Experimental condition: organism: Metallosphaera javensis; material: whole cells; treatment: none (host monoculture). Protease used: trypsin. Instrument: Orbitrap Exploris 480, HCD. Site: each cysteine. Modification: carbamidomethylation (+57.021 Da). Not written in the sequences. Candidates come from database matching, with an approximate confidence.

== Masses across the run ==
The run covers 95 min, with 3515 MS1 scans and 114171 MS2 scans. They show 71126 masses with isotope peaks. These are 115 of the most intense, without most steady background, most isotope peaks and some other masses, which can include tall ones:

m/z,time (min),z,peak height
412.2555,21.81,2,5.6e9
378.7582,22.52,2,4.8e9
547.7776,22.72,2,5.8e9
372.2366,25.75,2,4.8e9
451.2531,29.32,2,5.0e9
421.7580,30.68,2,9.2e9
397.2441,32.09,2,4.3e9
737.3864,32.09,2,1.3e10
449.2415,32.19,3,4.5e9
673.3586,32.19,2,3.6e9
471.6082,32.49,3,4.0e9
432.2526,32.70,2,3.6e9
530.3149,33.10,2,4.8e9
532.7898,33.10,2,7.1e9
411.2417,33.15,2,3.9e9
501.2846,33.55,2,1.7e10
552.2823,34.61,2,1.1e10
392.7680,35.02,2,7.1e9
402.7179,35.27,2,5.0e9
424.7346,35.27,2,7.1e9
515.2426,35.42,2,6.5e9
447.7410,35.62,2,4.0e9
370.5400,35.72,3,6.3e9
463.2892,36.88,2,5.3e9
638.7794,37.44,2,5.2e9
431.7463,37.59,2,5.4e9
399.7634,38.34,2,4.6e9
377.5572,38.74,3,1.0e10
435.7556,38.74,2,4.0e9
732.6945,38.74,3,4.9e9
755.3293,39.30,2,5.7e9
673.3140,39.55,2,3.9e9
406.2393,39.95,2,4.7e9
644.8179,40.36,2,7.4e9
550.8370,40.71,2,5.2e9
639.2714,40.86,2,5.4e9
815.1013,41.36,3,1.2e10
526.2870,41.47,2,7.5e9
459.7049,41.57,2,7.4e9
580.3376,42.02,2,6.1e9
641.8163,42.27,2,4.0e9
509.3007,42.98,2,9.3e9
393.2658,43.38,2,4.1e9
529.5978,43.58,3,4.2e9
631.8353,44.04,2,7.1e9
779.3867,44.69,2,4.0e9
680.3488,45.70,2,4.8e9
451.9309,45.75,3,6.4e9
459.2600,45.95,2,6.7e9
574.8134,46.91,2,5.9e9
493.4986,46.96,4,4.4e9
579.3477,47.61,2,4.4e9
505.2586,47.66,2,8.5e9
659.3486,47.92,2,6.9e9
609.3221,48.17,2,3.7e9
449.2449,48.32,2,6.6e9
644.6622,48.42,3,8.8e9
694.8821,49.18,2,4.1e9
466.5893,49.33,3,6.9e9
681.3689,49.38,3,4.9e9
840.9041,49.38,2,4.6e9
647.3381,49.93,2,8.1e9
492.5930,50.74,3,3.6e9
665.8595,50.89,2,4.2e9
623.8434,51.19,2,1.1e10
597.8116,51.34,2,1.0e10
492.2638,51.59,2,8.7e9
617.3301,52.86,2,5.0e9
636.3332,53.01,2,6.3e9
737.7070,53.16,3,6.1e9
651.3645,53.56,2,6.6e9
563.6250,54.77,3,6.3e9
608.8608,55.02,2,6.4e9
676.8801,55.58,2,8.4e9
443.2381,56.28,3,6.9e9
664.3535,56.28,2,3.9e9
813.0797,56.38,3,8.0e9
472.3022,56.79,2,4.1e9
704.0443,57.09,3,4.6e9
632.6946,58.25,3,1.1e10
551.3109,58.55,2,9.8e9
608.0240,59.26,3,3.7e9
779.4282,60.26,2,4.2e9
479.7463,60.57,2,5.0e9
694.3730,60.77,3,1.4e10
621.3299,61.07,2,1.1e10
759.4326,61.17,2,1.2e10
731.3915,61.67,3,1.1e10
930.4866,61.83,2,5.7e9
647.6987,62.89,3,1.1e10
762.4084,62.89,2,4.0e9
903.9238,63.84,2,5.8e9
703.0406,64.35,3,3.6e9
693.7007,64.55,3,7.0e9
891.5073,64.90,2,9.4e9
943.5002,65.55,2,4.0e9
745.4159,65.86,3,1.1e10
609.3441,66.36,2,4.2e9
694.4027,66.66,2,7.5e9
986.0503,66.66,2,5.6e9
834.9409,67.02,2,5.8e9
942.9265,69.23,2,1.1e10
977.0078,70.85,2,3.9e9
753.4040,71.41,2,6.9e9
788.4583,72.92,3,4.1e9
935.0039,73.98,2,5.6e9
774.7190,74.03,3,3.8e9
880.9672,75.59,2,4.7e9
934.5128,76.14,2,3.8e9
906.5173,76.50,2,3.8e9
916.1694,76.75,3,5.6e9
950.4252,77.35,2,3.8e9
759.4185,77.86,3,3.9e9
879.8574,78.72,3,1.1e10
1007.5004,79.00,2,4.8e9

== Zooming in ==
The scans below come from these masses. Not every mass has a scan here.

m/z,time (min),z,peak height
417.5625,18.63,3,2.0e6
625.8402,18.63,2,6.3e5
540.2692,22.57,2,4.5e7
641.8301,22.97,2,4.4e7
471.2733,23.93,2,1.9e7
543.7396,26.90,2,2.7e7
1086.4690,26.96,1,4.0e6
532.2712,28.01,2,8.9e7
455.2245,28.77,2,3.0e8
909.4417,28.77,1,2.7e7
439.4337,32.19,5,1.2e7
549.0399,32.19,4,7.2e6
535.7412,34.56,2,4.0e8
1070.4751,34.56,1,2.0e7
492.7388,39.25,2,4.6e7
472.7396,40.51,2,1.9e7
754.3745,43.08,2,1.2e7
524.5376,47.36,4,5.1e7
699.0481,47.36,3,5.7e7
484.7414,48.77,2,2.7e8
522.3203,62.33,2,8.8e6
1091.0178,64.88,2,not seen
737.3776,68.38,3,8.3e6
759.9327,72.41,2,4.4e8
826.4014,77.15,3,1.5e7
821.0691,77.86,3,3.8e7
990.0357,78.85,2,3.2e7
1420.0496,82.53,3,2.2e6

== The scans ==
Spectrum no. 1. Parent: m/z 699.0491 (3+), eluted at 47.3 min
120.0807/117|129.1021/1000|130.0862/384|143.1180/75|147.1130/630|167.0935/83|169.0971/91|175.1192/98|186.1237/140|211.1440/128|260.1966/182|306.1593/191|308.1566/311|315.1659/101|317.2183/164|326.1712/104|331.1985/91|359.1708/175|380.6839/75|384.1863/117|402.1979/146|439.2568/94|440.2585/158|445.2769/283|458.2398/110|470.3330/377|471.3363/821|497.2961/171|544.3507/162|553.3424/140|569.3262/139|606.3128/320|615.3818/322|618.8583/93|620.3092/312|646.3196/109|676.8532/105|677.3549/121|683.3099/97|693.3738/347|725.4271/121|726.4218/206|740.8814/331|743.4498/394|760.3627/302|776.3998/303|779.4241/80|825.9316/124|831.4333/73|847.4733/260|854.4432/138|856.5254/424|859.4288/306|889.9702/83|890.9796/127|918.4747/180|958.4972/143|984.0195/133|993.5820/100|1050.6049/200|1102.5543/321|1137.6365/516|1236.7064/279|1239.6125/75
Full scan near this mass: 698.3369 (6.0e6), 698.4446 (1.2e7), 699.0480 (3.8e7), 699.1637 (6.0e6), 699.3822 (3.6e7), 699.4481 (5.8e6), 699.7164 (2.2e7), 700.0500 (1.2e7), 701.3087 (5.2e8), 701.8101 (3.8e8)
Peak assignments: {"147.11": "y1 +K", "260.20": "y2 +I", "317.22": "y3 +G", "445.28": "y5 +GA", "544.35": "y6 +V", "615.38": "y7 +A", "856.53": "y9 +LQ", "993.58": "y10 +H", "497.30": "y10^2", "1050.60": "y11 +G", "1137.64": "y12 +S", "569.33": "y12^2", "1236.71": "y13 +V", "618.86": "y13^2", "847.47": "y17^2", "984.02": "y20^2 +GES", "186.12": "b2 +KG", "315.17": "b3 +E", "402.20": "b4 +S", "646.32": "b6 +PF", "760.36": "b7 +N", "380.68": "b7^2", "859.43": "b8 +V", "958.50": "b9 +V", "1102.55": "b11 +SG", "1239.61": "b12 +H", "620.31": "b12^2", "676.85": "b13^2 +L", "740.88": "b14^2 +Q", "776.40": "b15^2 +A", "825.93": "b16^2 +V", "854.44": "b17^2 +G", "889.97": "b18^2 +A", "918.47": "b19^2 +G", "129.10": "y1-H2O", "130.09": "y1-NH3", "726.42": "y8-NH3", "169.10": "b2-NH3", "384.19": "b4-H2O", "831.43": "a8", "693.37": "precursor-NH3^3", "359.17": "internal-PFN", "458.24": "internal-PFNV", "120.08": "immonium F", "677.35": "b13^2 M+1"}
ID: KGESPFNVVSGHLQAVGAGIK
ID confidence: 99%

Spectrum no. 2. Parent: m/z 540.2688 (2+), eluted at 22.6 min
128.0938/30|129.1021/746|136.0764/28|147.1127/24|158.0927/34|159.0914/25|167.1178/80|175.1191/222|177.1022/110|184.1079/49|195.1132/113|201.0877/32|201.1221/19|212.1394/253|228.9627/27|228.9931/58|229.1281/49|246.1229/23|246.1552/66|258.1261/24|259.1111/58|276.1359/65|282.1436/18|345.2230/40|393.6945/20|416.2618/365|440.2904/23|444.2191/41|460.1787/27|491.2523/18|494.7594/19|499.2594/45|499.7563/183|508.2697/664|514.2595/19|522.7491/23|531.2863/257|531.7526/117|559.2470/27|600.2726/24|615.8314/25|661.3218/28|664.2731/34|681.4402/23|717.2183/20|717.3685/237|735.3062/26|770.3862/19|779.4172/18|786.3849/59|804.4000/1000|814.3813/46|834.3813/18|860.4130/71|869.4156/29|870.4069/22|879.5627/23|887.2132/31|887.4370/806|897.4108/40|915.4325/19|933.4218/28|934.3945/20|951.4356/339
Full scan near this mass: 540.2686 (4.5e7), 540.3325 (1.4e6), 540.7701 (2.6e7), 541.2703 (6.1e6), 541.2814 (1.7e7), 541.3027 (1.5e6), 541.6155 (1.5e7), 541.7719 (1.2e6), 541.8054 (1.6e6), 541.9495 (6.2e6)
Peak assignments: {"175.12": "y1 +R", "246.16": "y2 +A", "345.22": "y3 +V", "416.26": "y4 +A", "531.29": "y5 +D", "717.37": "y6 +W", "804.40": "y7 +S", "951.44": "y8 +M[Oxidation]", "276.14": "b2 +KM[Oxidation]", "664.27": "b5 +SWD", "735.31": "b6 +A", "834.38": "b7 +V", "158.09": "y1-NH3", "229.13": "y2-NH3", "514.26": "y5-NH3", "786.38": "y7-H2O", "393.69": "y7-H2O^2", "887.44": "y8-CH4SO", "933.42": "y8-H2O", "934.39": "y8-NH3", "212.14": "b2-CH4SO", "258.13": "b2-H2O", "259.11": "b2-NH3", "600.27": "b5-CH4SO", "770.39": "b7-CH4SO", "508.27": "precursor-CH4SO^2", "531.75": "precursor-NH3^2", "460.18": "internal-SWDA", "159.09": "immonium W"}
ID: KM[Oxidation]SWDAVAR
ID confidence: 99%

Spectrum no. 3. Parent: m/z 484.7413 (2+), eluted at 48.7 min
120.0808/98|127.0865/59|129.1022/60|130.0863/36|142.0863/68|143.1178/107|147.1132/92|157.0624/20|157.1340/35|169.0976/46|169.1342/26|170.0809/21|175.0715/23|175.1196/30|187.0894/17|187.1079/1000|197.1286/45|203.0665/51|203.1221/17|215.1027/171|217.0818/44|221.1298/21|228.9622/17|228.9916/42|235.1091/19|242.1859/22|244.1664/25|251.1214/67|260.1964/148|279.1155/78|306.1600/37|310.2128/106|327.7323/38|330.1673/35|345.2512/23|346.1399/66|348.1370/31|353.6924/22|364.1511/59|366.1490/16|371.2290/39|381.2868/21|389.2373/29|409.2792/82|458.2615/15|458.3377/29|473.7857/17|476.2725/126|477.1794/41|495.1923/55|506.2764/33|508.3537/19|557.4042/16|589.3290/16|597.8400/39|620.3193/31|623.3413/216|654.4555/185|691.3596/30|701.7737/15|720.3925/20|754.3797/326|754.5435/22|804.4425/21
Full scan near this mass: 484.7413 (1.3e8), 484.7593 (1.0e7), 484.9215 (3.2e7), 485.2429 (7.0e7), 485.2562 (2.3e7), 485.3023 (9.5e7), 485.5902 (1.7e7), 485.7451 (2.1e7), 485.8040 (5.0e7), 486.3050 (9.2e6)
Peak assignments: {"147.11": "y1 +K", "260.20": "y2 +L", "389.24": "y3 +E", "476.27": "y4 +S", "623.34": "y5 +F", "754.38": "y6 +M", "215.10": "b2 +DV", "346.14": "b3 +M", "129.10": "y1-H2O", "130.09": "y1-NH3", "242.19": "y2-H2O", "371.23": "y3-H2O", "458.26": "y4-H2O", "187.11": "a2", "217.08": "internal-SE", "235.11": "internal-FS", "251.12": "internal-MF-CO", "279.12": "internal-MF", "330.17": "internal-SEL", "348.14": "internal-MFS-H2O", "364.15": "internal-FSE", "366.15": "internal-MFS", "495.19": "internal-MFSE", "120.08": "immonium F"}
ID: DVMFSELK
ID confidence: 99%

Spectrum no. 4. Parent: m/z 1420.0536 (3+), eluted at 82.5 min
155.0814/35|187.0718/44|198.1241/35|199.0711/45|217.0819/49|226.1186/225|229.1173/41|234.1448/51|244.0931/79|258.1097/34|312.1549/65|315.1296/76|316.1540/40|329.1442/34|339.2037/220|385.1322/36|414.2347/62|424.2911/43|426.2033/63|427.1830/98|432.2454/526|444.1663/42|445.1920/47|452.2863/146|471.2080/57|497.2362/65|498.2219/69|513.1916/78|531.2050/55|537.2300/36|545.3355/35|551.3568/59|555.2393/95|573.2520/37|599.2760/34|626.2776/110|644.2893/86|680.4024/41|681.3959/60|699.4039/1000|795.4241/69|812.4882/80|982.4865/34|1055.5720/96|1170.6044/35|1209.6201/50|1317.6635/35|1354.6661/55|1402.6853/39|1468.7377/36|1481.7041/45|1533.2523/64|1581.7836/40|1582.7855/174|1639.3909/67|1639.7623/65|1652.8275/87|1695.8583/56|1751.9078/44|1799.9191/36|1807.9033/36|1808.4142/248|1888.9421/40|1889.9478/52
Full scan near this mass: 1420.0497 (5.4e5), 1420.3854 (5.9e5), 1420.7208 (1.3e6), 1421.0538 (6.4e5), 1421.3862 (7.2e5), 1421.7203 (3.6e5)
Peak assignments: {"234.14": "y2 +SK", "432.25": "y4 +PT", "545.34": "y5 +L", "699.40": "y7 +PG", "812.49": "y8 +I", "1055.57": "y10 +NE", "1170.60": "y11 +D", "1317.66": "y12 +F", "1581.78": "y14 +TY", "1652.83": "y15 +A", "1888.94": "y17 +HV", "217.08": "b2 +ES", "445.19": "b4 +ID", "573.25": "b6 +AG", "644.29": "b7 +A", "982.49": "b10 +PQL", "414.23": "y4-H2O", "681.40": "y7-H2O", "199.07": "b2-H2O", "312.15": "b3-H2O", "427.18": "b4-H2O", "498.22": "b5-H2O", "555.24": "b6-H2O", "626.28": "b7-H2O", "155.08": "internal-PG", "187.07": "internal-DA", "198.12": "internal-PQ-CO", "226.12": "internal-PQ", "229.12": "internal-ID", "244.09": "internal-NE", "315.13": "internal-DAGA", "339.20": "internal-PQL", "452.29": "internal-PQLI", "551.36": "internal-PQLIV", "680.40": "internal-PQLIVE", "1889.95": "y17 M+1"}
ID: ESIDAGAPQLIVEDLWDLLQYHVATYFDNEIPGLPTSK
ID confidence: 90%

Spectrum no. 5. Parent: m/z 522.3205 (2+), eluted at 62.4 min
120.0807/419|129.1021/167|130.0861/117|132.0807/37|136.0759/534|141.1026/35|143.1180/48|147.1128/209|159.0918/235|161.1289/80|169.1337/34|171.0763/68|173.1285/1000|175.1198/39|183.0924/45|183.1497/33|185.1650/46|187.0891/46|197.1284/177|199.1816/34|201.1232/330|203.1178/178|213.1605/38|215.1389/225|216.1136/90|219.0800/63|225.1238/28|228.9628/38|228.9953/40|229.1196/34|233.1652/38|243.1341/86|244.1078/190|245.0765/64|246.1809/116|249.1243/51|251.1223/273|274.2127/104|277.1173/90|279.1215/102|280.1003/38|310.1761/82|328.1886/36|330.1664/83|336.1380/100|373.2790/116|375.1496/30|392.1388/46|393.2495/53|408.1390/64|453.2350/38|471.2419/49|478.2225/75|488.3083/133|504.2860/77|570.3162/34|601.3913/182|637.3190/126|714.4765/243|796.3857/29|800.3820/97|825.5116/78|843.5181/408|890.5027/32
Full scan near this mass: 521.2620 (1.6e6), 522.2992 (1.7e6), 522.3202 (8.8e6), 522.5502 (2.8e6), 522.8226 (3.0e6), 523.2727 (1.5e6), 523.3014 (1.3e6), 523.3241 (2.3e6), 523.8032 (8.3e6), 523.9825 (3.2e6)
Peak assignments: {"147.11": "y1 +K", "246.18": "y2 +V", "601.39": "y5 +VE[Methyl]L", "714.48": "y6 +L", "843.52": "y7 +E", "201.12": "b2 +TV", "330.17": "b3 +E", "129.10": "y1-H2O", "130.09": "y1-NH3", "825.51": "y7-H2O", "173.13": "a2"}
ID: TVELVE[Methyl]LVK
ID confidence: 30%

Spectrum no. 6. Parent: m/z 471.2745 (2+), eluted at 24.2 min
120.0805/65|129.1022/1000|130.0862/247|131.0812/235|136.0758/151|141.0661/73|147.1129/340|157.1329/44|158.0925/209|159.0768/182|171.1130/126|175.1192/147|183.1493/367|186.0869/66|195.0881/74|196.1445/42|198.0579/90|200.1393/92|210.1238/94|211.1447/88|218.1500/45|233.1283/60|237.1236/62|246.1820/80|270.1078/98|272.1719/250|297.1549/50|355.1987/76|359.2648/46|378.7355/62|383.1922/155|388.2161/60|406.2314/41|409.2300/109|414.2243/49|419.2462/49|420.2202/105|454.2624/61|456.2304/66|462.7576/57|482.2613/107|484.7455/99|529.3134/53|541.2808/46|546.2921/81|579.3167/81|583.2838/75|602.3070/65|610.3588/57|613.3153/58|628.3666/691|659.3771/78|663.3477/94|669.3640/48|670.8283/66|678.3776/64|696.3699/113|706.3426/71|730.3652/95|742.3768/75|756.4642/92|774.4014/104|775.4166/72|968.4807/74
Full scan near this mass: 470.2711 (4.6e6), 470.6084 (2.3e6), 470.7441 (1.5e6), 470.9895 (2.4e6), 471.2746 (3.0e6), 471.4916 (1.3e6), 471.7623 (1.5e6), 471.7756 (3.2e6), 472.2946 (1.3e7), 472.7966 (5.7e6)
Peak assignments: {"147.11": "y1 +K", "246.18": "y2 +V", "359.26": "y3 +I", "628.37": "y6 +PGD", "756.46": "y7 +K", "378.74": "y7^2", "186.09": "b2 +NA", "583.28": "b6", "696.37": "b7 +I", "129.10": "y1-H2O", "130.09": "y1-NH3", "610.36": "y6-H2O", "297.15": "b3-NH3", "158.09": "a2", "462.76": "precursor-NH3^2", "270.11": "internal-PGD", "383.19": "internal-PGDI", "482.26": "internal-PGDIV"}
ID: NAKPGDIVK
ID confidence: 99%

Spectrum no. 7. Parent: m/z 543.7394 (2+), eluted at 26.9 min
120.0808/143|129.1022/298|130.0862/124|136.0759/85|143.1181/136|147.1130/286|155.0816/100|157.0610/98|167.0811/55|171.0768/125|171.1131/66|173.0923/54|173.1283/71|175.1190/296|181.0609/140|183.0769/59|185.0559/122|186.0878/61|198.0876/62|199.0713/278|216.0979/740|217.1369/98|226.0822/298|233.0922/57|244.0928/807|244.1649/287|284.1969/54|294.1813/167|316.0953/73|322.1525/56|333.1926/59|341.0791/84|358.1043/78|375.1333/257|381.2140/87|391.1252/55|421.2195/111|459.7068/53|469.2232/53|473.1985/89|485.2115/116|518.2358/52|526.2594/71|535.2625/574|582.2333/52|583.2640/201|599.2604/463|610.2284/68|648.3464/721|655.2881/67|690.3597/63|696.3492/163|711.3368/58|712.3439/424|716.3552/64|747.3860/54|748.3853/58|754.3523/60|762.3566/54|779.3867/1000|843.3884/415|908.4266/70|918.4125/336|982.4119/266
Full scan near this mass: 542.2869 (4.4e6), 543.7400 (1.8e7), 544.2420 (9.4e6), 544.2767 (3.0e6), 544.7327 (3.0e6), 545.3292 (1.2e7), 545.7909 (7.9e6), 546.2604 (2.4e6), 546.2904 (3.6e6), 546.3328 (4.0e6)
Peak assignments: {"175.12": "y1 +R", "322.15": "y2 +M[Oxidation]", "599.26": "y4 +NY", "712.34": "y5 +I", "843.39": "y6 +M", "244.09": "b2 +NE", "375.13": "b3 +M", "421.22": "y3-CH4SO", "535.26": "y4-CH4SO", "582.23": "y4-NH3", "648.35": "y5-CH4SO", "779.39": "y6-CH4SO", "908.43": "y7-CH4SO", "226.08": "b2-H2O", "358.10": "b3-NH3", "216.10": "a2", "136.08": "immonium Y"}
ID: NEMINYM[Oxidation]R
ID confidence: 99%

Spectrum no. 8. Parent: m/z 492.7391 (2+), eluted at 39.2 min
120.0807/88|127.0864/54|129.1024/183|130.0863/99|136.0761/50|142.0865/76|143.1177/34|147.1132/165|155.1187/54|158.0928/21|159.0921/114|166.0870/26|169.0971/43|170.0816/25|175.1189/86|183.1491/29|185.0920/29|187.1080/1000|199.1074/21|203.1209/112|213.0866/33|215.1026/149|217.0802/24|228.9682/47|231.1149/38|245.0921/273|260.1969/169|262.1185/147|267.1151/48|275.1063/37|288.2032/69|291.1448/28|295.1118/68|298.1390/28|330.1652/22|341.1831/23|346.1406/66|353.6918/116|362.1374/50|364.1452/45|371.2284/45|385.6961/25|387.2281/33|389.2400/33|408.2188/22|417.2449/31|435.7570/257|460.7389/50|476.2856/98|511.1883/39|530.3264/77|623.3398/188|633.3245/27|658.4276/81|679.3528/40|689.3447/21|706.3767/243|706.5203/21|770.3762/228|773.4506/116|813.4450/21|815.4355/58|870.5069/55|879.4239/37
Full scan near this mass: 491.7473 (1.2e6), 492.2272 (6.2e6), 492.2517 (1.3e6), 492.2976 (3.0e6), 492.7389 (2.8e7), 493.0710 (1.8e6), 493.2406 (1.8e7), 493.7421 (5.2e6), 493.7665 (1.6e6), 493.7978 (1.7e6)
Against scan 3, this peptide measures about 16.00 Da heavier. Recurring here: scan 3's b2, y1, y2, y3 and y5. Shifted by that mass: that scan's b3 to 362.14, y6 to 770.38.
Peak assignments: {"147.11": "y1 +K", "260.20": "y2 +L", "389.24": "y3 +E", "623.34": "y5 +FS", "770.38": "y6 +M[Oxidation]", "215.10": "b2 +DV", "362.14": "b3 +M[Oxidation]", "129.10": "y1-H2O", "130.09": "y1-NH3", "371.23": "y3-H2O", "706.38": "y6-CH4SO", "298.14": "b3-CH4SO", "187.11": "a2", "460.74": "precursor-CH4SO^2", "330.17": "internal-SEL", "511.19": "internal-M[Oxidation]FSE", "120.08": "immonium F"}
ID: DVM[Oxidation]FSELK
ID confidence: 99%

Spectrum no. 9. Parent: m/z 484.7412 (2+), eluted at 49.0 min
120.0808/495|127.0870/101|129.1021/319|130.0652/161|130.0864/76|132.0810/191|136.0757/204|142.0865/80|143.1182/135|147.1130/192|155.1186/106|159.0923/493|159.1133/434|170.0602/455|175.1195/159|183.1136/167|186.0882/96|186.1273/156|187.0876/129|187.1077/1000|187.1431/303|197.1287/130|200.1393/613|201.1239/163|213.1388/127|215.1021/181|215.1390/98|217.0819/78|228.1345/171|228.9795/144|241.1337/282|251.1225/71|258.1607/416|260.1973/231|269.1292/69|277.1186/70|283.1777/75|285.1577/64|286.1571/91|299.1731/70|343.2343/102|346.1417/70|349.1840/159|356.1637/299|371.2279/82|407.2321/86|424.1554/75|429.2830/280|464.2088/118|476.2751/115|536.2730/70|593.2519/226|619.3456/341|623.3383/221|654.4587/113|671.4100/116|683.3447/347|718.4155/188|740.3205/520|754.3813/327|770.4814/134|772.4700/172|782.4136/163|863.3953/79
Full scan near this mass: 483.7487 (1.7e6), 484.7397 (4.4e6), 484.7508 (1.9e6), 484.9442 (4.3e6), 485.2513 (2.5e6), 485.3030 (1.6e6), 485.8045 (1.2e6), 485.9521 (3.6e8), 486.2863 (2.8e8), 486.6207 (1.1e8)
The same precursor as scan 3 and at about the same time. Shared peaks include that scan's b2, b3, y1, y2, y4, y5 and y6.
Peak assignments: {"147.11": "y1 +K", "260.20": "y2 +L", "476.28": "y4 +SE", "623.34": "y5 +F", "754.38": "y6 +M", "215.10": "b2 +DV", "346.14": "b3 +M", "129.10": "y1-H2O", "130.09": "y1-NH3", "371.23": "y3-H2O", "187.11": "a2", "120.08": "immonium F"}
ID: DVMFSELK
ID confidence: 99%

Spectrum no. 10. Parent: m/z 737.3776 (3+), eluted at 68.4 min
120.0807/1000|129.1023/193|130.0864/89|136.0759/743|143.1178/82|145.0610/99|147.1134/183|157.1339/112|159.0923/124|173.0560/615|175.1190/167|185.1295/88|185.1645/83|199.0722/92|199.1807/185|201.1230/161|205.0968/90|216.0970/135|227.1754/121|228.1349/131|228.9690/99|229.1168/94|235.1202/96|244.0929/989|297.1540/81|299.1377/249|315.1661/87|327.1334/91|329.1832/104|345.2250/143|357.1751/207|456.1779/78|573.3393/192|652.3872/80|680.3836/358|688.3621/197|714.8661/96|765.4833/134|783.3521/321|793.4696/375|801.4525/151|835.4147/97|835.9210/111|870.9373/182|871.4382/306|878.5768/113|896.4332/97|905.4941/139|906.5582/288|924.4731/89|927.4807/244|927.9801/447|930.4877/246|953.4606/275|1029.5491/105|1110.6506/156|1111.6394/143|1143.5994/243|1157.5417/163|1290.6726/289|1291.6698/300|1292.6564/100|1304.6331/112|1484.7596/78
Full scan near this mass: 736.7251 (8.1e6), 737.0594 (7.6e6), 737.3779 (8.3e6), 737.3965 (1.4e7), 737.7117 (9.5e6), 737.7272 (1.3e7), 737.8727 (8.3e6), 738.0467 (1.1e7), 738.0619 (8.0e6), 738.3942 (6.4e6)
Peak assignments: none
ID: unidentified

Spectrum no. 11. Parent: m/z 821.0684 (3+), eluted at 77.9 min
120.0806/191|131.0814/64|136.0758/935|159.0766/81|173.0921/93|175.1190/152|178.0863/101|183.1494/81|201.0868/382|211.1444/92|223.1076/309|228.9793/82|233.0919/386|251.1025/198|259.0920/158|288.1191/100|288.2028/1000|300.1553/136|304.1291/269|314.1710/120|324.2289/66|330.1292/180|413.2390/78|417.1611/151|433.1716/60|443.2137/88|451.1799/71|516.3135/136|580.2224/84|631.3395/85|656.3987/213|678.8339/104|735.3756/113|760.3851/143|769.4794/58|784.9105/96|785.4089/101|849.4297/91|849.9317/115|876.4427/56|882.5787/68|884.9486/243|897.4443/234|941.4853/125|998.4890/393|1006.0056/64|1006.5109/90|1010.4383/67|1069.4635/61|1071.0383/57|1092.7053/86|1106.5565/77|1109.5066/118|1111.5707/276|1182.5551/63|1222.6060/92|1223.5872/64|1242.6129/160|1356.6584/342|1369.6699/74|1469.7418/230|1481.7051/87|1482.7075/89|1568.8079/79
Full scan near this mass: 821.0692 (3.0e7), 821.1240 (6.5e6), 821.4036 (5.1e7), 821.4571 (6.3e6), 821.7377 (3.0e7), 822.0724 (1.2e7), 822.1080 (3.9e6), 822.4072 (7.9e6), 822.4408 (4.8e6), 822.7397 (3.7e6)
Peak assignments: {"175.12": "y1 +R", "288.20": "y2 +I", "516.31": "y4 +LD", "631.34": "y5 +D", "760.39": "y6 +E", "897.44": "y7 +H", "998.49": "y8 +T", "1111.57": "y9 +L", "1242.61": "y10 +M", "1356.66": "y11 +N", "678.83": "y11^2", "1469.74": "y12 +I", "735.38": "y12^2", "1568.81": "y13 +V", "784.91": "y13^2", "849.43": "y14^2 +E", "884.95": "y15^2 +A", "941.49": "y16^2 +I", "1006.01": "y17^2 +E", "251.10": "b2 +YS", "451.18": "b4 +AE", "580.22": "b5 +E", "876.44": "y15-NH3^2", "233.09": "b2-H2O", "304.13": "b3-H2O", "433.17": "b4-H2O", "223.11": "a2", "131.08": "internal-SA-CO", "159.08": "internal-SA", "173.09": "internal-AE-CO", "201.09": "internal-AE", "259.09": "internal-EE", "288.12": "internal-SAE", "300.16": "internal-AEV", "314.17": "internal-EIA", "330.13": "internal-AEE", "413.24": "internal-IAEV", "417.16": "internal-SAEE", "443.21": "internal-AEEI", "136.08": "immonium Y", "785.41": "y13^2 M+1", "849.93": "y14^2 M+1", "1006.51": "y17^2 M+1"}
ID: YSAEEIAEVINMLTHEDLDIR
ID confidence: 99%

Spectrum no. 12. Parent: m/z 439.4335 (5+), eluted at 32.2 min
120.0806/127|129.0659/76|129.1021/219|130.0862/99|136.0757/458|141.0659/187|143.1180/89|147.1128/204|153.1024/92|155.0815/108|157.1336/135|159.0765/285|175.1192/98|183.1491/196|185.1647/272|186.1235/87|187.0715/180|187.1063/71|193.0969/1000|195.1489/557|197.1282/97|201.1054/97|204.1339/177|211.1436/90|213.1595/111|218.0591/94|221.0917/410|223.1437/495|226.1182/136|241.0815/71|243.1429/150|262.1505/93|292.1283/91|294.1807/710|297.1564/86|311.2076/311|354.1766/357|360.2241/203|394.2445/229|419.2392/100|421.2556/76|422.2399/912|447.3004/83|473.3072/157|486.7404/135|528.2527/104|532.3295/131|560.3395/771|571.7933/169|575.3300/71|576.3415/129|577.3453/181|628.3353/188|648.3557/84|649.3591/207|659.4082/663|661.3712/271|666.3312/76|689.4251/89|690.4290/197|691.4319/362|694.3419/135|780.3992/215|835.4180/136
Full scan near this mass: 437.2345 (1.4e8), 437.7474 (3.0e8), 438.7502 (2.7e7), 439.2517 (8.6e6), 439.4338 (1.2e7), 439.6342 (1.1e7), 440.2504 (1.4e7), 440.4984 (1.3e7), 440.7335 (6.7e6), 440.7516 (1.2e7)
Peak assignments: {"175.12": "y1 +R", "262.15": "y2 +S", "528.25": "y4 +HE", "835.42": "y7 +GHI", "486.74": "y8^2 +H", "571.79": "y10^2 +GL", "628.34": "y11^2 +L", "213.16": "b2 +VI", "195.15": "b2-H2O", "185.16": "a2"}
ID: VIEEEQPLLGLHGHIHESR
ID confidence: 90%

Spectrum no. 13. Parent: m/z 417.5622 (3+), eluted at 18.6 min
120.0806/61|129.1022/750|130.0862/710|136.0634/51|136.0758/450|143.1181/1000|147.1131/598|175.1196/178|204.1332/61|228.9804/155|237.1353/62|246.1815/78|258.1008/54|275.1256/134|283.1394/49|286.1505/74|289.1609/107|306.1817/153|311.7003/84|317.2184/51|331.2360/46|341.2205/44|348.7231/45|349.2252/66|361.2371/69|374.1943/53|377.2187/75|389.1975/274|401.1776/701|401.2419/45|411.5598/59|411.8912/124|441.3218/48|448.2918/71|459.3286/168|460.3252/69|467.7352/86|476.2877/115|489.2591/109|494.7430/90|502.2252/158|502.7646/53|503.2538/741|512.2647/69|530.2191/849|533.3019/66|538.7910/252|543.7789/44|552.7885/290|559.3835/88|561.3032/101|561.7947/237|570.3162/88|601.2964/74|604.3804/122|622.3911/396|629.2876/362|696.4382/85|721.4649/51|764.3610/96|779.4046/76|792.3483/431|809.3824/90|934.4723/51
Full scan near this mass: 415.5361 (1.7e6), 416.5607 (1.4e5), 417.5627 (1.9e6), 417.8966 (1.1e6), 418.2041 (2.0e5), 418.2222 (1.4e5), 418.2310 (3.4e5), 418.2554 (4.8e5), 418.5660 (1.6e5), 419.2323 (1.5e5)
Peak assignments: {"147.11": "y1 +K", "246.18": "y2 +V", "317.22": "y3 +A", "459.33": "y4 +K[Methyl]", "622.39": "y5 +Y", "311.70": "y5^2", "721.46": "y6 +V", "361.24": "y6^2", "286.15": "b2 +RE", "401.18": "b3 +D", "530.22": "b4 +E", "629.29": "b5 +V", "792.35": "b6 +Y", "934.47": "b7 +K[Methyl]", "467.74": "b7^2", "503.25": "b8^2 +A", "552.79": "b9^2 +V", "129.10": "y1-H2O", "130.09": "y1-NH3", "441.32": "y4-H2O", "538.79": "y9-H2O^2", "494.74": "b8-NH3^2", "543.78": "b9-H2O^2", "502.23": "a4", "601.30": "a5", "764.36": "a6", "411.56": "precursor-H2O^3", "411.89": "precursor-NH3^3", "306.18": "internal-YK[Methyl]", "377.22": "internal-YK[Methyl]A", "476.29": "internal-VYK[Methyl]A", "136.08": "immonium Y"}
ID: REDEVYK[Methyl]AVK
ID confidence: 90%

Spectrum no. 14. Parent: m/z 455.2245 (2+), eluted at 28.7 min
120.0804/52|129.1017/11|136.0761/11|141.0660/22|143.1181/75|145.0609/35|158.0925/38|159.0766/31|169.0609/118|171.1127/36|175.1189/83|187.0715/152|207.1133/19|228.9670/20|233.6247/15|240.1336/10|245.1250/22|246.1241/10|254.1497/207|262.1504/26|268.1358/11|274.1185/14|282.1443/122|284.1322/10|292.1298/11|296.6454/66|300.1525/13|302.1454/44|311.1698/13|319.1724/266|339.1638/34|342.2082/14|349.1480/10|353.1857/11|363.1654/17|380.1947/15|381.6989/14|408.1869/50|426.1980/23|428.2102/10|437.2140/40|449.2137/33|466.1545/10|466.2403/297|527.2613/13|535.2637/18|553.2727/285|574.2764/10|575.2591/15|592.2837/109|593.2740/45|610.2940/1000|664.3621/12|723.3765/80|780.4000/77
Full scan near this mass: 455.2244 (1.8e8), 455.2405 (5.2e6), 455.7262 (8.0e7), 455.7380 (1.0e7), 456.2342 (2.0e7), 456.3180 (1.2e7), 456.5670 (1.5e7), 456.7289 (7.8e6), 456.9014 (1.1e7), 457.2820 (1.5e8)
Peak assignments: {"175.12": "y1 +R", "262.15": "y2 +S", "319.17": "y3 +G", "466.24": "y4 +F", "233.62": "y4^2", "553.27": "y5 +S", "610.29": "y6 +G", "723.38": "y7 +I", "780.40": "y8 +G", "187.07": "b2 +EG", "300.15": "b3 +I", "158.09": "y1-NH3", "245.13": "y2-NH3", "302.15": "y3-NH3", "449.21": "y4-NH3", "535.26": "y5-H2O", "268.14": "y5-H2O^2", "592.28": "y6-H2O", "296.65": "y6-H2O^2", "353.19": "y7-H2O^2", "381.70": "y8-H2O^2", "169.06": "b2-H2O", "282.14": "b3-H2O", "339.16": "b4-H2O", "426.20": "b5-H2O", "159.08": "a2", "143.12": "internal-GI-CO", "145.06": "internal-GS", "171.11": "internal-GI", "274.12": "internal-GSF-H2O", "292.13": "internal-GSF", "349.15": "internal-GSFG", "120.08": "immonium F"}
ID: EGIGSFGSR
ID confidence: 99%

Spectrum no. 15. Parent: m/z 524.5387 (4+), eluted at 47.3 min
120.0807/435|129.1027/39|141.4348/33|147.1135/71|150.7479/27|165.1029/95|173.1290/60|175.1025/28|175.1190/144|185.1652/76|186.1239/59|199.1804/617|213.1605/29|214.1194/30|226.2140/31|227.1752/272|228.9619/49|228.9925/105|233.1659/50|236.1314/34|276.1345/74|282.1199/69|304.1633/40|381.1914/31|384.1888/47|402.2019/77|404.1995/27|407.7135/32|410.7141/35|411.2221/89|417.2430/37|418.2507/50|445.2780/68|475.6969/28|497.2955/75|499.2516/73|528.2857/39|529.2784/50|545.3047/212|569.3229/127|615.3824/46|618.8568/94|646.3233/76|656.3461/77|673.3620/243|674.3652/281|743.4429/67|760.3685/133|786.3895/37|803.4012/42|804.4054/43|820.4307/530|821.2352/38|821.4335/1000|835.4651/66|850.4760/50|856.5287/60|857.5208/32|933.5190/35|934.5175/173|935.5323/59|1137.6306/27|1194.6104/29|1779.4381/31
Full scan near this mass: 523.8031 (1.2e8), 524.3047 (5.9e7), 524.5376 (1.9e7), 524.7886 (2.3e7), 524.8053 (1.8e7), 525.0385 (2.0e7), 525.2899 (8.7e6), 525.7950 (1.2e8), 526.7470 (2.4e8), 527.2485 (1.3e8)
The same neutral mass as scan 1, at another charge and at about the same time. Recurring here: scan 1's y1, y5, y7, y9, y10^2, y12, y12^2 and y13^2.
Peak assignments: {"147.11": "y1 +K", "445.28": "y5", "615.38": "y7 +AV", "743.44": "y8 +Q", "856.53": "y9 +L", "497.30": "y10^2 +H", "1137.63": "y12 +SG", "569.32": "y12^2", "618.86": "y13^2 +V", "656.35": "y20^3", "186.12": "b2 +KG", "402.20": "b4 +ES", "499.25": "b5 +P", "646.32": "b6 +F", "760.37": "b7 +N", "129.10": "y1-H2O", "384.19": "b4-H2O", "282.12": "internal-SGH", "381.19": "internal-VSGH", "120.08": "immonium F"}
ID: KGESPFNVVSGHLQAVGAGIK
ID confidence: 99%

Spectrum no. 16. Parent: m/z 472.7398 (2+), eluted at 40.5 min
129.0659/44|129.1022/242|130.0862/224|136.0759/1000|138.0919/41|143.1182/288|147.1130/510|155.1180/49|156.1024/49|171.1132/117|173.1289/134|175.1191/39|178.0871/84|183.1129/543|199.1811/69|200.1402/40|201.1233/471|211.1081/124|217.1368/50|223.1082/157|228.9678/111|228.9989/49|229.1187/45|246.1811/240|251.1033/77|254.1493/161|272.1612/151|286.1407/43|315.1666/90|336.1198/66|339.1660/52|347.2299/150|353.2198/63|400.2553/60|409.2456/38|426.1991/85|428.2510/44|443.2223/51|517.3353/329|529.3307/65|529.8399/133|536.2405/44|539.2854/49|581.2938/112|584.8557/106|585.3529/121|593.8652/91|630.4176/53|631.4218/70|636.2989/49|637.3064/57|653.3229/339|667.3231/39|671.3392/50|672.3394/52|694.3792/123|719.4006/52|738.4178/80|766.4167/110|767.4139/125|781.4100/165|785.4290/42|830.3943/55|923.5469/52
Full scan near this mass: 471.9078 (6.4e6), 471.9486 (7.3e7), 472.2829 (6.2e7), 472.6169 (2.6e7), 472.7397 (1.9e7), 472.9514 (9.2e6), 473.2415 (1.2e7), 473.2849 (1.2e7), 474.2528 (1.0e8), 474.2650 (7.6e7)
Peak assignments: {"147.11": "y1 +K", "246.18": "y2 +V", "409.25": "y3 +Y", "581.29": "y5 +GD", "694.38": "y6 +L", "781.41": "y7 +S", "251.10": "b2 +YS", "536.24": "b5 +LGD", "129.10": "y1-H2O", "130.09": "y1-NH3", "223.11": "a2", "286.14": "internal-LGD", "336.12": "internal-GDY", "136.08": "immonium Y"}
ID: YSLGDYVK
ID confidence: 99%

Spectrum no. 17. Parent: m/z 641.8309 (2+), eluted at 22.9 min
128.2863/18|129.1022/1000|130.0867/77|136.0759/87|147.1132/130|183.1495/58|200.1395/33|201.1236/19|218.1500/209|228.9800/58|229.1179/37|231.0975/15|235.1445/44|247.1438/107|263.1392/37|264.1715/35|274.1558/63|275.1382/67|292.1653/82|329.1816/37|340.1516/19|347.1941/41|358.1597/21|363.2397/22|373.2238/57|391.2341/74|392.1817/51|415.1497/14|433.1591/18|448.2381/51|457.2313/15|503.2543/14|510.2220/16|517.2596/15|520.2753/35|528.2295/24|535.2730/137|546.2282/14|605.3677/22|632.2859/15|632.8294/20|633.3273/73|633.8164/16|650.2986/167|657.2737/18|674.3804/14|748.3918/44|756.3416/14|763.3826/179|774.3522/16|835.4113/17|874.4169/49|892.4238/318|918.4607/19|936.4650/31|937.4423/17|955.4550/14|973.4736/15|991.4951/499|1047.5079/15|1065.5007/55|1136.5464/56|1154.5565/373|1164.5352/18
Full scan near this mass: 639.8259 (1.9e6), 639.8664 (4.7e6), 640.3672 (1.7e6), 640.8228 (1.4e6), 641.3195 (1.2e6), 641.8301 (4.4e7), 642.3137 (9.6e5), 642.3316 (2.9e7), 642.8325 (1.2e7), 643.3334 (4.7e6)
Peak assignments: {"147.11": "y1 +K", "218.15": "y2 +A", "347.19": "y3 +E", "448.24": "y4 +T", "535.27": "y5 +S", "650.30": "y6 +D", "763.38": "y7 +I", "892.42": "y8 +E", "991.50": "y9 +V", "1154.56": "y10 +Y", "292.17": "b2 +KY", "391.23": "b3 +V", "520.28": "b4 +E", "748.39": "b6 +ID", "835.41": "b7 +S", "936.47": "b8 +T", "1065.50": "b9 +E", "1136.55": "b10 +A", "129.10": "y1-H2O", "130.09": "y1-NH3", "200.14": "y2-H2O", "201.12": "y2-NH3", "329.18": "y3-H2O", "517.26": "y5-H2O", "632.29": "y6-H2O", "874.42": "y8-H2O", "973.47": "y9-H2O", "274.16": "b2-H2O", "275.14": "b2-NH3", "373.22": "b3-H2O", "503.25": "b4-NH3", "918.46": "b8-H2O", "1047.51": "b9-H2O", "264.17": "a2", "363.24": "a3", "632.83": "precursor-H2O^2", "229.12": "internal-VE", "231.10": "internal-TE", "235.14": "internal-YV-CO", "263.14": "internal-YV", "340.15": "internal-EID-H2O", "358.16": "internal-EID", "392.18": "internal-YVE", "433.16": "internal-DSTE", "457.23": "internal-VEID", "136.08": "immonium Y"}
ID: KYVEIDSTEAK
ID confidence: 99%

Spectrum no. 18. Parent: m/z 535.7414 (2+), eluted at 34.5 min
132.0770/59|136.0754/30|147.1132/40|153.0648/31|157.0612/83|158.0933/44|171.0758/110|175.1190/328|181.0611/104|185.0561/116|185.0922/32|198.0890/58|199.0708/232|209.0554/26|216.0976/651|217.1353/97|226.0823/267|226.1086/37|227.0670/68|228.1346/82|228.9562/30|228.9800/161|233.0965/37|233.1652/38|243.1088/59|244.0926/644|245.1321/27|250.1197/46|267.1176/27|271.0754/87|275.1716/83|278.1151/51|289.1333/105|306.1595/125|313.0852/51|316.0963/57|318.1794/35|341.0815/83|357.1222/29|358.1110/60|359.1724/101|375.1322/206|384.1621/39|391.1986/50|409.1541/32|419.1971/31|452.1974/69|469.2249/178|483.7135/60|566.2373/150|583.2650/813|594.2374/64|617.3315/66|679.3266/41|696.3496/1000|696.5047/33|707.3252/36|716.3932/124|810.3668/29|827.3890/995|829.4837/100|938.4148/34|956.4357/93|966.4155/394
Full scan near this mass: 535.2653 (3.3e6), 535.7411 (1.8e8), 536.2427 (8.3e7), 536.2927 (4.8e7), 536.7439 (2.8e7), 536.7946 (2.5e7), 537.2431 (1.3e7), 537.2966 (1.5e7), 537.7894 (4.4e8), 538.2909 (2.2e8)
Relative to scan 7, the neutral mass is about 16.00 Da lighter. The peaks in common include scan 7's b2, b3 and y1. Shifted by that mass: that scan's y2 to 306.16, y4 to 583.27, y5 to 696.35, y6 to 827.39.
Peak assignments: {"175.12": "y1 +R", "306.16": "y2 +M", "469.22": "y3 +Y", "583.27": "y4 +N", "696.35": "y5 +I", "827.39": "y6 +M", "956.44": "y7 +E", "244.09": "b2 +NE", "375.13": "b3 +M", "158.09": "y1-NH3", "289.13": "y2-NH3", "452.20": "y3-NH3", "566.24": "y4-NH3", "679.33": "y5-NH3", "810.37": "y6-NH3", "938.41": "y7-H2O", "226.08": "b2-H2O", "227.07": "b2-NH3", "357.12": "b3-H2O", "216.10": "a2", "217.14": "internal-MI-CO", "228.13": "internal-IN", "245.13": "internal-MI", "250.12": "internal-NY-CO", "278.12": "internal-NY", "359.17": "internal-MIN", "391.20": "internal-INY", "409.15": "internal-NYM", "136.08": "immonium Y"}
ID: NEMINYMR
ID confidence: 99%

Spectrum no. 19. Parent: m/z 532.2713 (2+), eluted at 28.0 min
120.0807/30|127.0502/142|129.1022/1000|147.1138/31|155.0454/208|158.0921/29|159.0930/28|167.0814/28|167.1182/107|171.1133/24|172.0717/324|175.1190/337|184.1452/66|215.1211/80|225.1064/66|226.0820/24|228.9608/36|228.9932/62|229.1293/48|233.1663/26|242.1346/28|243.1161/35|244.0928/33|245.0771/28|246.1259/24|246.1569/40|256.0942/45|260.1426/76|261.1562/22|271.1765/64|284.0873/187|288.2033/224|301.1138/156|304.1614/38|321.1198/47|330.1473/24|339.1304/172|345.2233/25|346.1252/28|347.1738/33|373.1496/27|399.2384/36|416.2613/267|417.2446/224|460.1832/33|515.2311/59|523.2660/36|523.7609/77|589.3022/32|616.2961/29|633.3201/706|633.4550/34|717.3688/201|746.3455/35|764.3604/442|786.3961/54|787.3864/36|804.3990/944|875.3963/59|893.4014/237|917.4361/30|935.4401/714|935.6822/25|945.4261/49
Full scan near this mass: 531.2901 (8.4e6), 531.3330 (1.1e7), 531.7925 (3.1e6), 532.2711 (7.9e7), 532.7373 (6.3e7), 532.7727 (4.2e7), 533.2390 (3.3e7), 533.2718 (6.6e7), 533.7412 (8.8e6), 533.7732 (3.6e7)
Compared with scan 2, this peptide measures about 16.00 Da lighter. Recurring here: scan 2's y1, y2, y3, y4, y6 and y7. Shifted by that mass: scan 2's b2 to 260.14, y8 to 935.44.
Peak assignments: {"175.12": "y1 +R", "246.16": "y2 +A", "345.22": "y3 +V", "416.26": "y4 +A", "717.37": "y6 +WD", "804.40": "y7 +S", "935.44": "y8 +M", "260.14": "b2 +KM", "347.17": "b3 +S", "158.09": "y1-NH3", "229.13": "y2-NH3", "399.24": "y4-NH3", "786.40": "y7-H2O", "917.44": "y8-H2O", "242.13": "b2-H2O", "243.12": "b2-NH3", "330.15": "b3-NH3", "523.27": "precursor-H2O^2", "523.76": "precursor-NH3^2", "373.15": "internal-WDA", "460.18": "internal-SWDA", "159.09": "immonium W"}
ID: KMSWDAVAR
ID confidence: 99%

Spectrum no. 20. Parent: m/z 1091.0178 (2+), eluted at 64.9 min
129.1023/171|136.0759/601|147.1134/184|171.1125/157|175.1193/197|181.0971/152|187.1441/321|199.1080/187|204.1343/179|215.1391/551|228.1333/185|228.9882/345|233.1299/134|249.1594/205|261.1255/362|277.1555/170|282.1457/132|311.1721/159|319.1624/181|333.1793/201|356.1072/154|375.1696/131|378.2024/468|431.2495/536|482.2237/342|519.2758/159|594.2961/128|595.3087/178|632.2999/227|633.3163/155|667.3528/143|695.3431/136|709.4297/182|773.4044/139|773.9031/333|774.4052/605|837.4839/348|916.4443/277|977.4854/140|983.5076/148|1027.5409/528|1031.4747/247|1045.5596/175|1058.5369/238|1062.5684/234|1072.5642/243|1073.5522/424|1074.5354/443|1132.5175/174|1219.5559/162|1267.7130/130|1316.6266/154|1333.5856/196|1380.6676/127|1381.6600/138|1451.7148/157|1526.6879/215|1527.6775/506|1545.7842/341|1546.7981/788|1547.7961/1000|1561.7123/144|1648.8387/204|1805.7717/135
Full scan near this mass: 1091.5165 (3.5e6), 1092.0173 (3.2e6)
Peak assignments: {"147.11": "y1 +K", "333.18": "y3 +AD", "519.28": "y5 +SV", "1045.56": "y10", "1380.67": "y13 +SM[Oxidation]T", "1451.71": "y14 +A", "129.10": "y1-H2O", "1027.54": "y10-H2O", "356.11": "b3-H2O", "1381.66": "y13 M+1"}
ID: EEDLLEASM[Oxidation]TGDLQLSVADK via the M+1 peak
ID confidence: 60%

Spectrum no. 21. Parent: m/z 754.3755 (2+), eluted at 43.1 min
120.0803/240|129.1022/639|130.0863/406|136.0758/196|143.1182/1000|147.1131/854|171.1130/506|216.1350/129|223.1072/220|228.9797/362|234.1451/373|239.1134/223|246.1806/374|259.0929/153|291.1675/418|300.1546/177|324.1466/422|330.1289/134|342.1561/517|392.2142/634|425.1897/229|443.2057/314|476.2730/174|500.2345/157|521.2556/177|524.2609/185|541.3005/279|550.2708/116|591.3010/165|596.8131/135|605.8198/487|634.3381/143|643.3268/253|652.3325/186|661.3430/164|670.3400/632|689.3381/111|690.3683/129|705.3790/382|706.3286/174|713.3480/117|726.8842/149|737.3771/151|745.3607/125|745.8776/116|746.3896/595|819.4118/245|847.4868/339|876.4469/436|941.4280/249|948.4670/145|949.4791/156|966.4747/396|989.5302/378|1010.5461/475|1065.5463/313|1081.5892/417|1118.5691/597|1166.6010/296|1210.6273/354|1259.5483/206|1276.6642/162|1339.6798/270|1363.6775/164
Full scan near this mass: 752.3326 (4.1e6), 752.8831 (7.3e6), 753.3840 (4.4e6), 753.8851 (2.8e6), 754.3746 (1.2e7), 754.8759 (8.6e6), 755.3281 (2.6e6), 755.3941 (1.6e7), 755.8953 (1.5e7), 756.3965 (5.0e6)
Peak assignments: {"147.11": "y1 +K", "246.18": "y2 +V", "476.27": "y4 +TE", "591.30": "y5 +D", "706.33": "y6 +D", "819.41": "y7 +I", "966.47": "y8 +F", "1065.55": "y9 +V", "1166.60": "y10 +T", "652.33": "y11^2 +H", "342.16": "b3 +GFH", "443.21": "b4 +T", "689.34": "b6 +VF", "129.10": "y1-H2O", "130.09": "y1-NH3", "948.47": "y8-H2O", "643.33": "y11-H2O^2", "324.15": "b3-H2O", "425.19": "b4-H2O", "524.26": "b5-H2O", "661.34": "a6", "120.08": "immonium F"}
ID: GFHTVFIDDTEVK
ID confidence: 99%

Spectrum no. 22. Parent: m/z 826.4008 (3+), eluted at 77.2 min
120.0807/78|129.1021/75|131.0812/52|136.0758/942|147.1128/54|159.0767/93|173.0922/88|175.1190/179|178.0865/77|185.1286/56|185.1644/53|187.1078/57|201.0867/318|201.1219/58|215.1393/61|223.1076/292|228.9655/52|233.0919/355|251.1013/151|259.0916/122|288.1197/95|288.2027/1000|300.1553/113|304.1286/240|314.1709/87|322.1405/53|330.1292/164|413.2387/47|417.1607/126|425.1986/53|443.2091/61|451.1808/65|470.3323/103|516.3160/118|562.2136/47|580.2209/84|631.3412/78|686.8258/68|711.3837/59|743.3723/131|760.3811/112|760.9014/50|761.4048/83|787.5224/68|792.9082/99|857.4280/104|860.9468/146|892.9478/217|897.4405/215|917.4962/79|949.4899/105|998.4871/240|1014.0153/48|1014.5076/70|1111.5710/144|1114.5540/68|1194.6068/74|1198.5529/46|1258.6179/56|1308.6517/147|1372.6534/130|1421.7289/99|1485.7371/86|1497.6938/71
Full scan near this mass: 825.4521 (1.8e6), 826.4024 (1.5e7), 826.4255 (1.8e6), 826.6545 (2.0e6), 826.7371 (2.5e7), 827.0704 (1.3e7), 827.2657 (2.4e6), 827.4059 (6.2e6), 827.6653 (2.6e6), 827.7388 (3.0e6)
Against scan 11, the neutral mass is about 16.00 Da heavier. Shared peaks include scan 11's y1, y2, y4, y5, y6, y7, y8 and y9. Moved by the same mass, divided by the ion's charge: scan 11's y10 to 1258.62, y11 to 1372.65, y11^2 to 686.83, y12 to 1485.74, y12^2 to 743.37.
Peak assignments: {"175.12": "y1 +R", "288.20": "y2 +I", "516.32": "y4 +LD", "631.34": "y5 +D", "760.38": "y6 +E", "897.44": "y7 +H", "998.49": "y8 +T", "1111.57": "y9 +L", "1258.62": "y10 +M[Oxidation]", "1372.65": "y11 +N", "686.83": "y11^2", "1485.74": "y12 +I", "743.37": "y12^2", "792.91": "y13^2 +V", "857.43": "y14^2 +E", "892.95": "y15^2 +A", "949.49": "y16^2 +I", "1014.02": "y17^2 +E", "251.10": "b2 +YS", "322.14": "b3 +A", "451.18": "b4 +E", "580.22": "b5 +E", "1194.61": "y10-CH4SO", "1308.65": "y11-CH4SO", "860.95": "y15-CH4SO^2", "233.09": "b2-H2O", "304.13": "b3-H2O", "562.21": "b5-H2O", "223.11": "a2", "131.08": "internal-SA-CO", "159.08": "internal-SA", "173.09": "internal-AE-CO", "185.13": "internal-IA", "201.09": "internal-AE", "215.14": "internal-LT", "259.09": "internal-EE", "288.12": "internal-SAE", "300.16": "internal-AEV", "314.17": "internal-EIA", "330.13": "internal-AEE", "413.24": "internal-IAEV", "417.16": "internal-SAEE", "136.08": "immonium Y"}
ID: YSAEEIAEVINM[Oxidation]LTHEDLDIR
ID confidence: 99%

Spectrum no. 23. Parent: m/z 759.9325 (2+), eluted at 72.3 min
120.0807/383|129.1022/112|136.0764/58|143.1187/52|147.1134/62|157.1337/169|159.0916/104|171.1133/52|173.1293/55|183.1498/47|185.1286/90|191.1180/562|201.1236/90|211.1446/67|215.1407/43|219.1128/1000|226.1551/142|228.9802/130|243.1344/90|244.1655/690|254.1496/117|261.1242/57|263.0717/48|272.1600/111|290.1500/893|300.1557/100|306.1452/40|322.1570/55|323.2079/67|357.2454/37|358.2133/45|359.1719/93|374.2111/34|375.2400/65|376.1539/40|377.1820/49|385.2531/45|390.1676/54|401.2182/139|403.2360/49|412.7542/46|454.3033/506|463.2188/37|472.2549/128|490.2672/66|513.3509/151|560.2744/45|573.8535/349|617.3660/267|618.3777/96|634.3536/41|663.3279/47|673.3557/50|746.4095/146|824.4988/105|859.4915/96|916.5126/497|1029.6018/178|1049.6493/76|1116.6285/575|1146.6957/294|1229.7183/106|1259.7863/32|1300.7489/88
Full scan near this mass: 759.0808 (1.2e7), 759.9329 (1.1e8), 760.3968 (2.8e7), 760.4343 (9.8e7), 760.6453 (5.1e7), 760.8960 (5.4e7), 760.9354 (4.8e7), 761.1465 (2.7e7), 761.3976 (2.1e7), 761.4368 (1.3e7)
Peak assignments: {"147.11": "y1 +K", "244.17": "y2 +P", "357.25": "y3 +L", "454.30": "y4 +P", "617.37": "y5 +Y", "746.41": "y6 +E", "859.49": "y7 +I", "916.51": "y8 +G", "1029.60": "y9 +L", "1116.63": "y10 +S", "1229.72": "y11 +I", "1300.75": "y12 +A", "219.11": "b2 +AF", "290.15": "b3 +A", "403.24": "b4 +I", "490.27": "b5 +S", "129.10": "y1-H2O", "226.16": "y2-H2O", "472.25": "b5-H2O", "191.12": "a2", "375.24": "a4", "143.12": "internal-LG-CO", "157.13": "internal-AI-CO", "171.11": "internal-LG", "173.13": "internal-IS-CO", "183.15": "internal-PL-CO", "185.13": "internal-AI", "201.12": "internal-IS", "211.14": "internal-PL", "215.14": "internal-IE-CO", "243.13": "internal-IE", "254.15": "internal-AIS-H2O", "261.12": "internal-YP", "272.16": "internal-AIS", "300.16": "internal-GIE", "390.17": "internal-EYP", "463.22": "internal-GIEY", "120.08": "immonium F", "136.08": "immonium Y"}
ID: AFAISLGIEYPLPK
ID confidence: 99%

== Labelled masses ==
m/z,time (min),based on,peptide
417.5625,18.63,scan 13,REDEVYK[Methyl]AVK
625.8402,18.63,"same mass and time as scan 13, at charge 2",REDEVYK[Methyl]AVK
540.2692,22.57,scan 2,KM[Oxidation]SWDAVAR
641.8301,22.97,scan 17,KYVEIDSTEAK
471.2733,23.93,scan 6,NAKPGDIVK
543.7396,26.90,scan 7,NEMINYM[Oxidation]R
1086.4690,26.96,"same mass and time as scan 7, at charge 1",NEMINYM[Oxidation]R
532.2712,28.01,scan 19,KMSWDAVAR
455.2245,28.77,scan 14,EGIGSFGSR
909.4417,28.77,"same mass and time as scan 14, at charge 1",EGIGSFGSR
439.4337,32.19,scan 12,VIEEEQPLLGLHGHIHESR
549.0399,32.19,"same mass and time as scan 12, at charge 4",VIEEEQPLLGLHGHIHESR
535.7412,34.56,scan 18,NEMINYMR
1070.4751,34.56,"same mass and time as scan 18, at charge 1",NEMINYMR
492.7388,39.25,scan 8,DVM[Oxidation]FSELK
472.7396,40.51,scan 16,YSLGDYVK
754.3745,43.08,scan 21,GFHTVFIDDTEVK
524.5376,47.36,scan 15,KGESPFNVVSGHLQAVGAGIK
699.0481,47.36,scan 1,KGESPFNVVSGHLQAVGAGIK
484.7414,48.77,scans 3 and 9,DVMFSELK
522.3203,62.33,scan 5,TVELVE[Methyl]LVK (only a guess)
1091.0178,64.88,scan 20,EEDLLEASM[Oxidation]TGDLQLSVADK via the M+1 peak (uncertain)
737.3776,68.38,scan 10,not assigned
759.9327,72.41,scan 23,AFAISLGIEYPLPK
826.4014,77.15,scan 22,YSAEEIAEVINM[Oxidation]LTHEDLDIR
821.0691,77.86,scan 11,YSAEEIAEVINMLTHEDLDIR
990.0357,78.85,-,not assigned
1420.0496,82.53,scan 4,ESIDAGAPQLIVEDLWDLLQYHVATYFDNEIPGLPTSK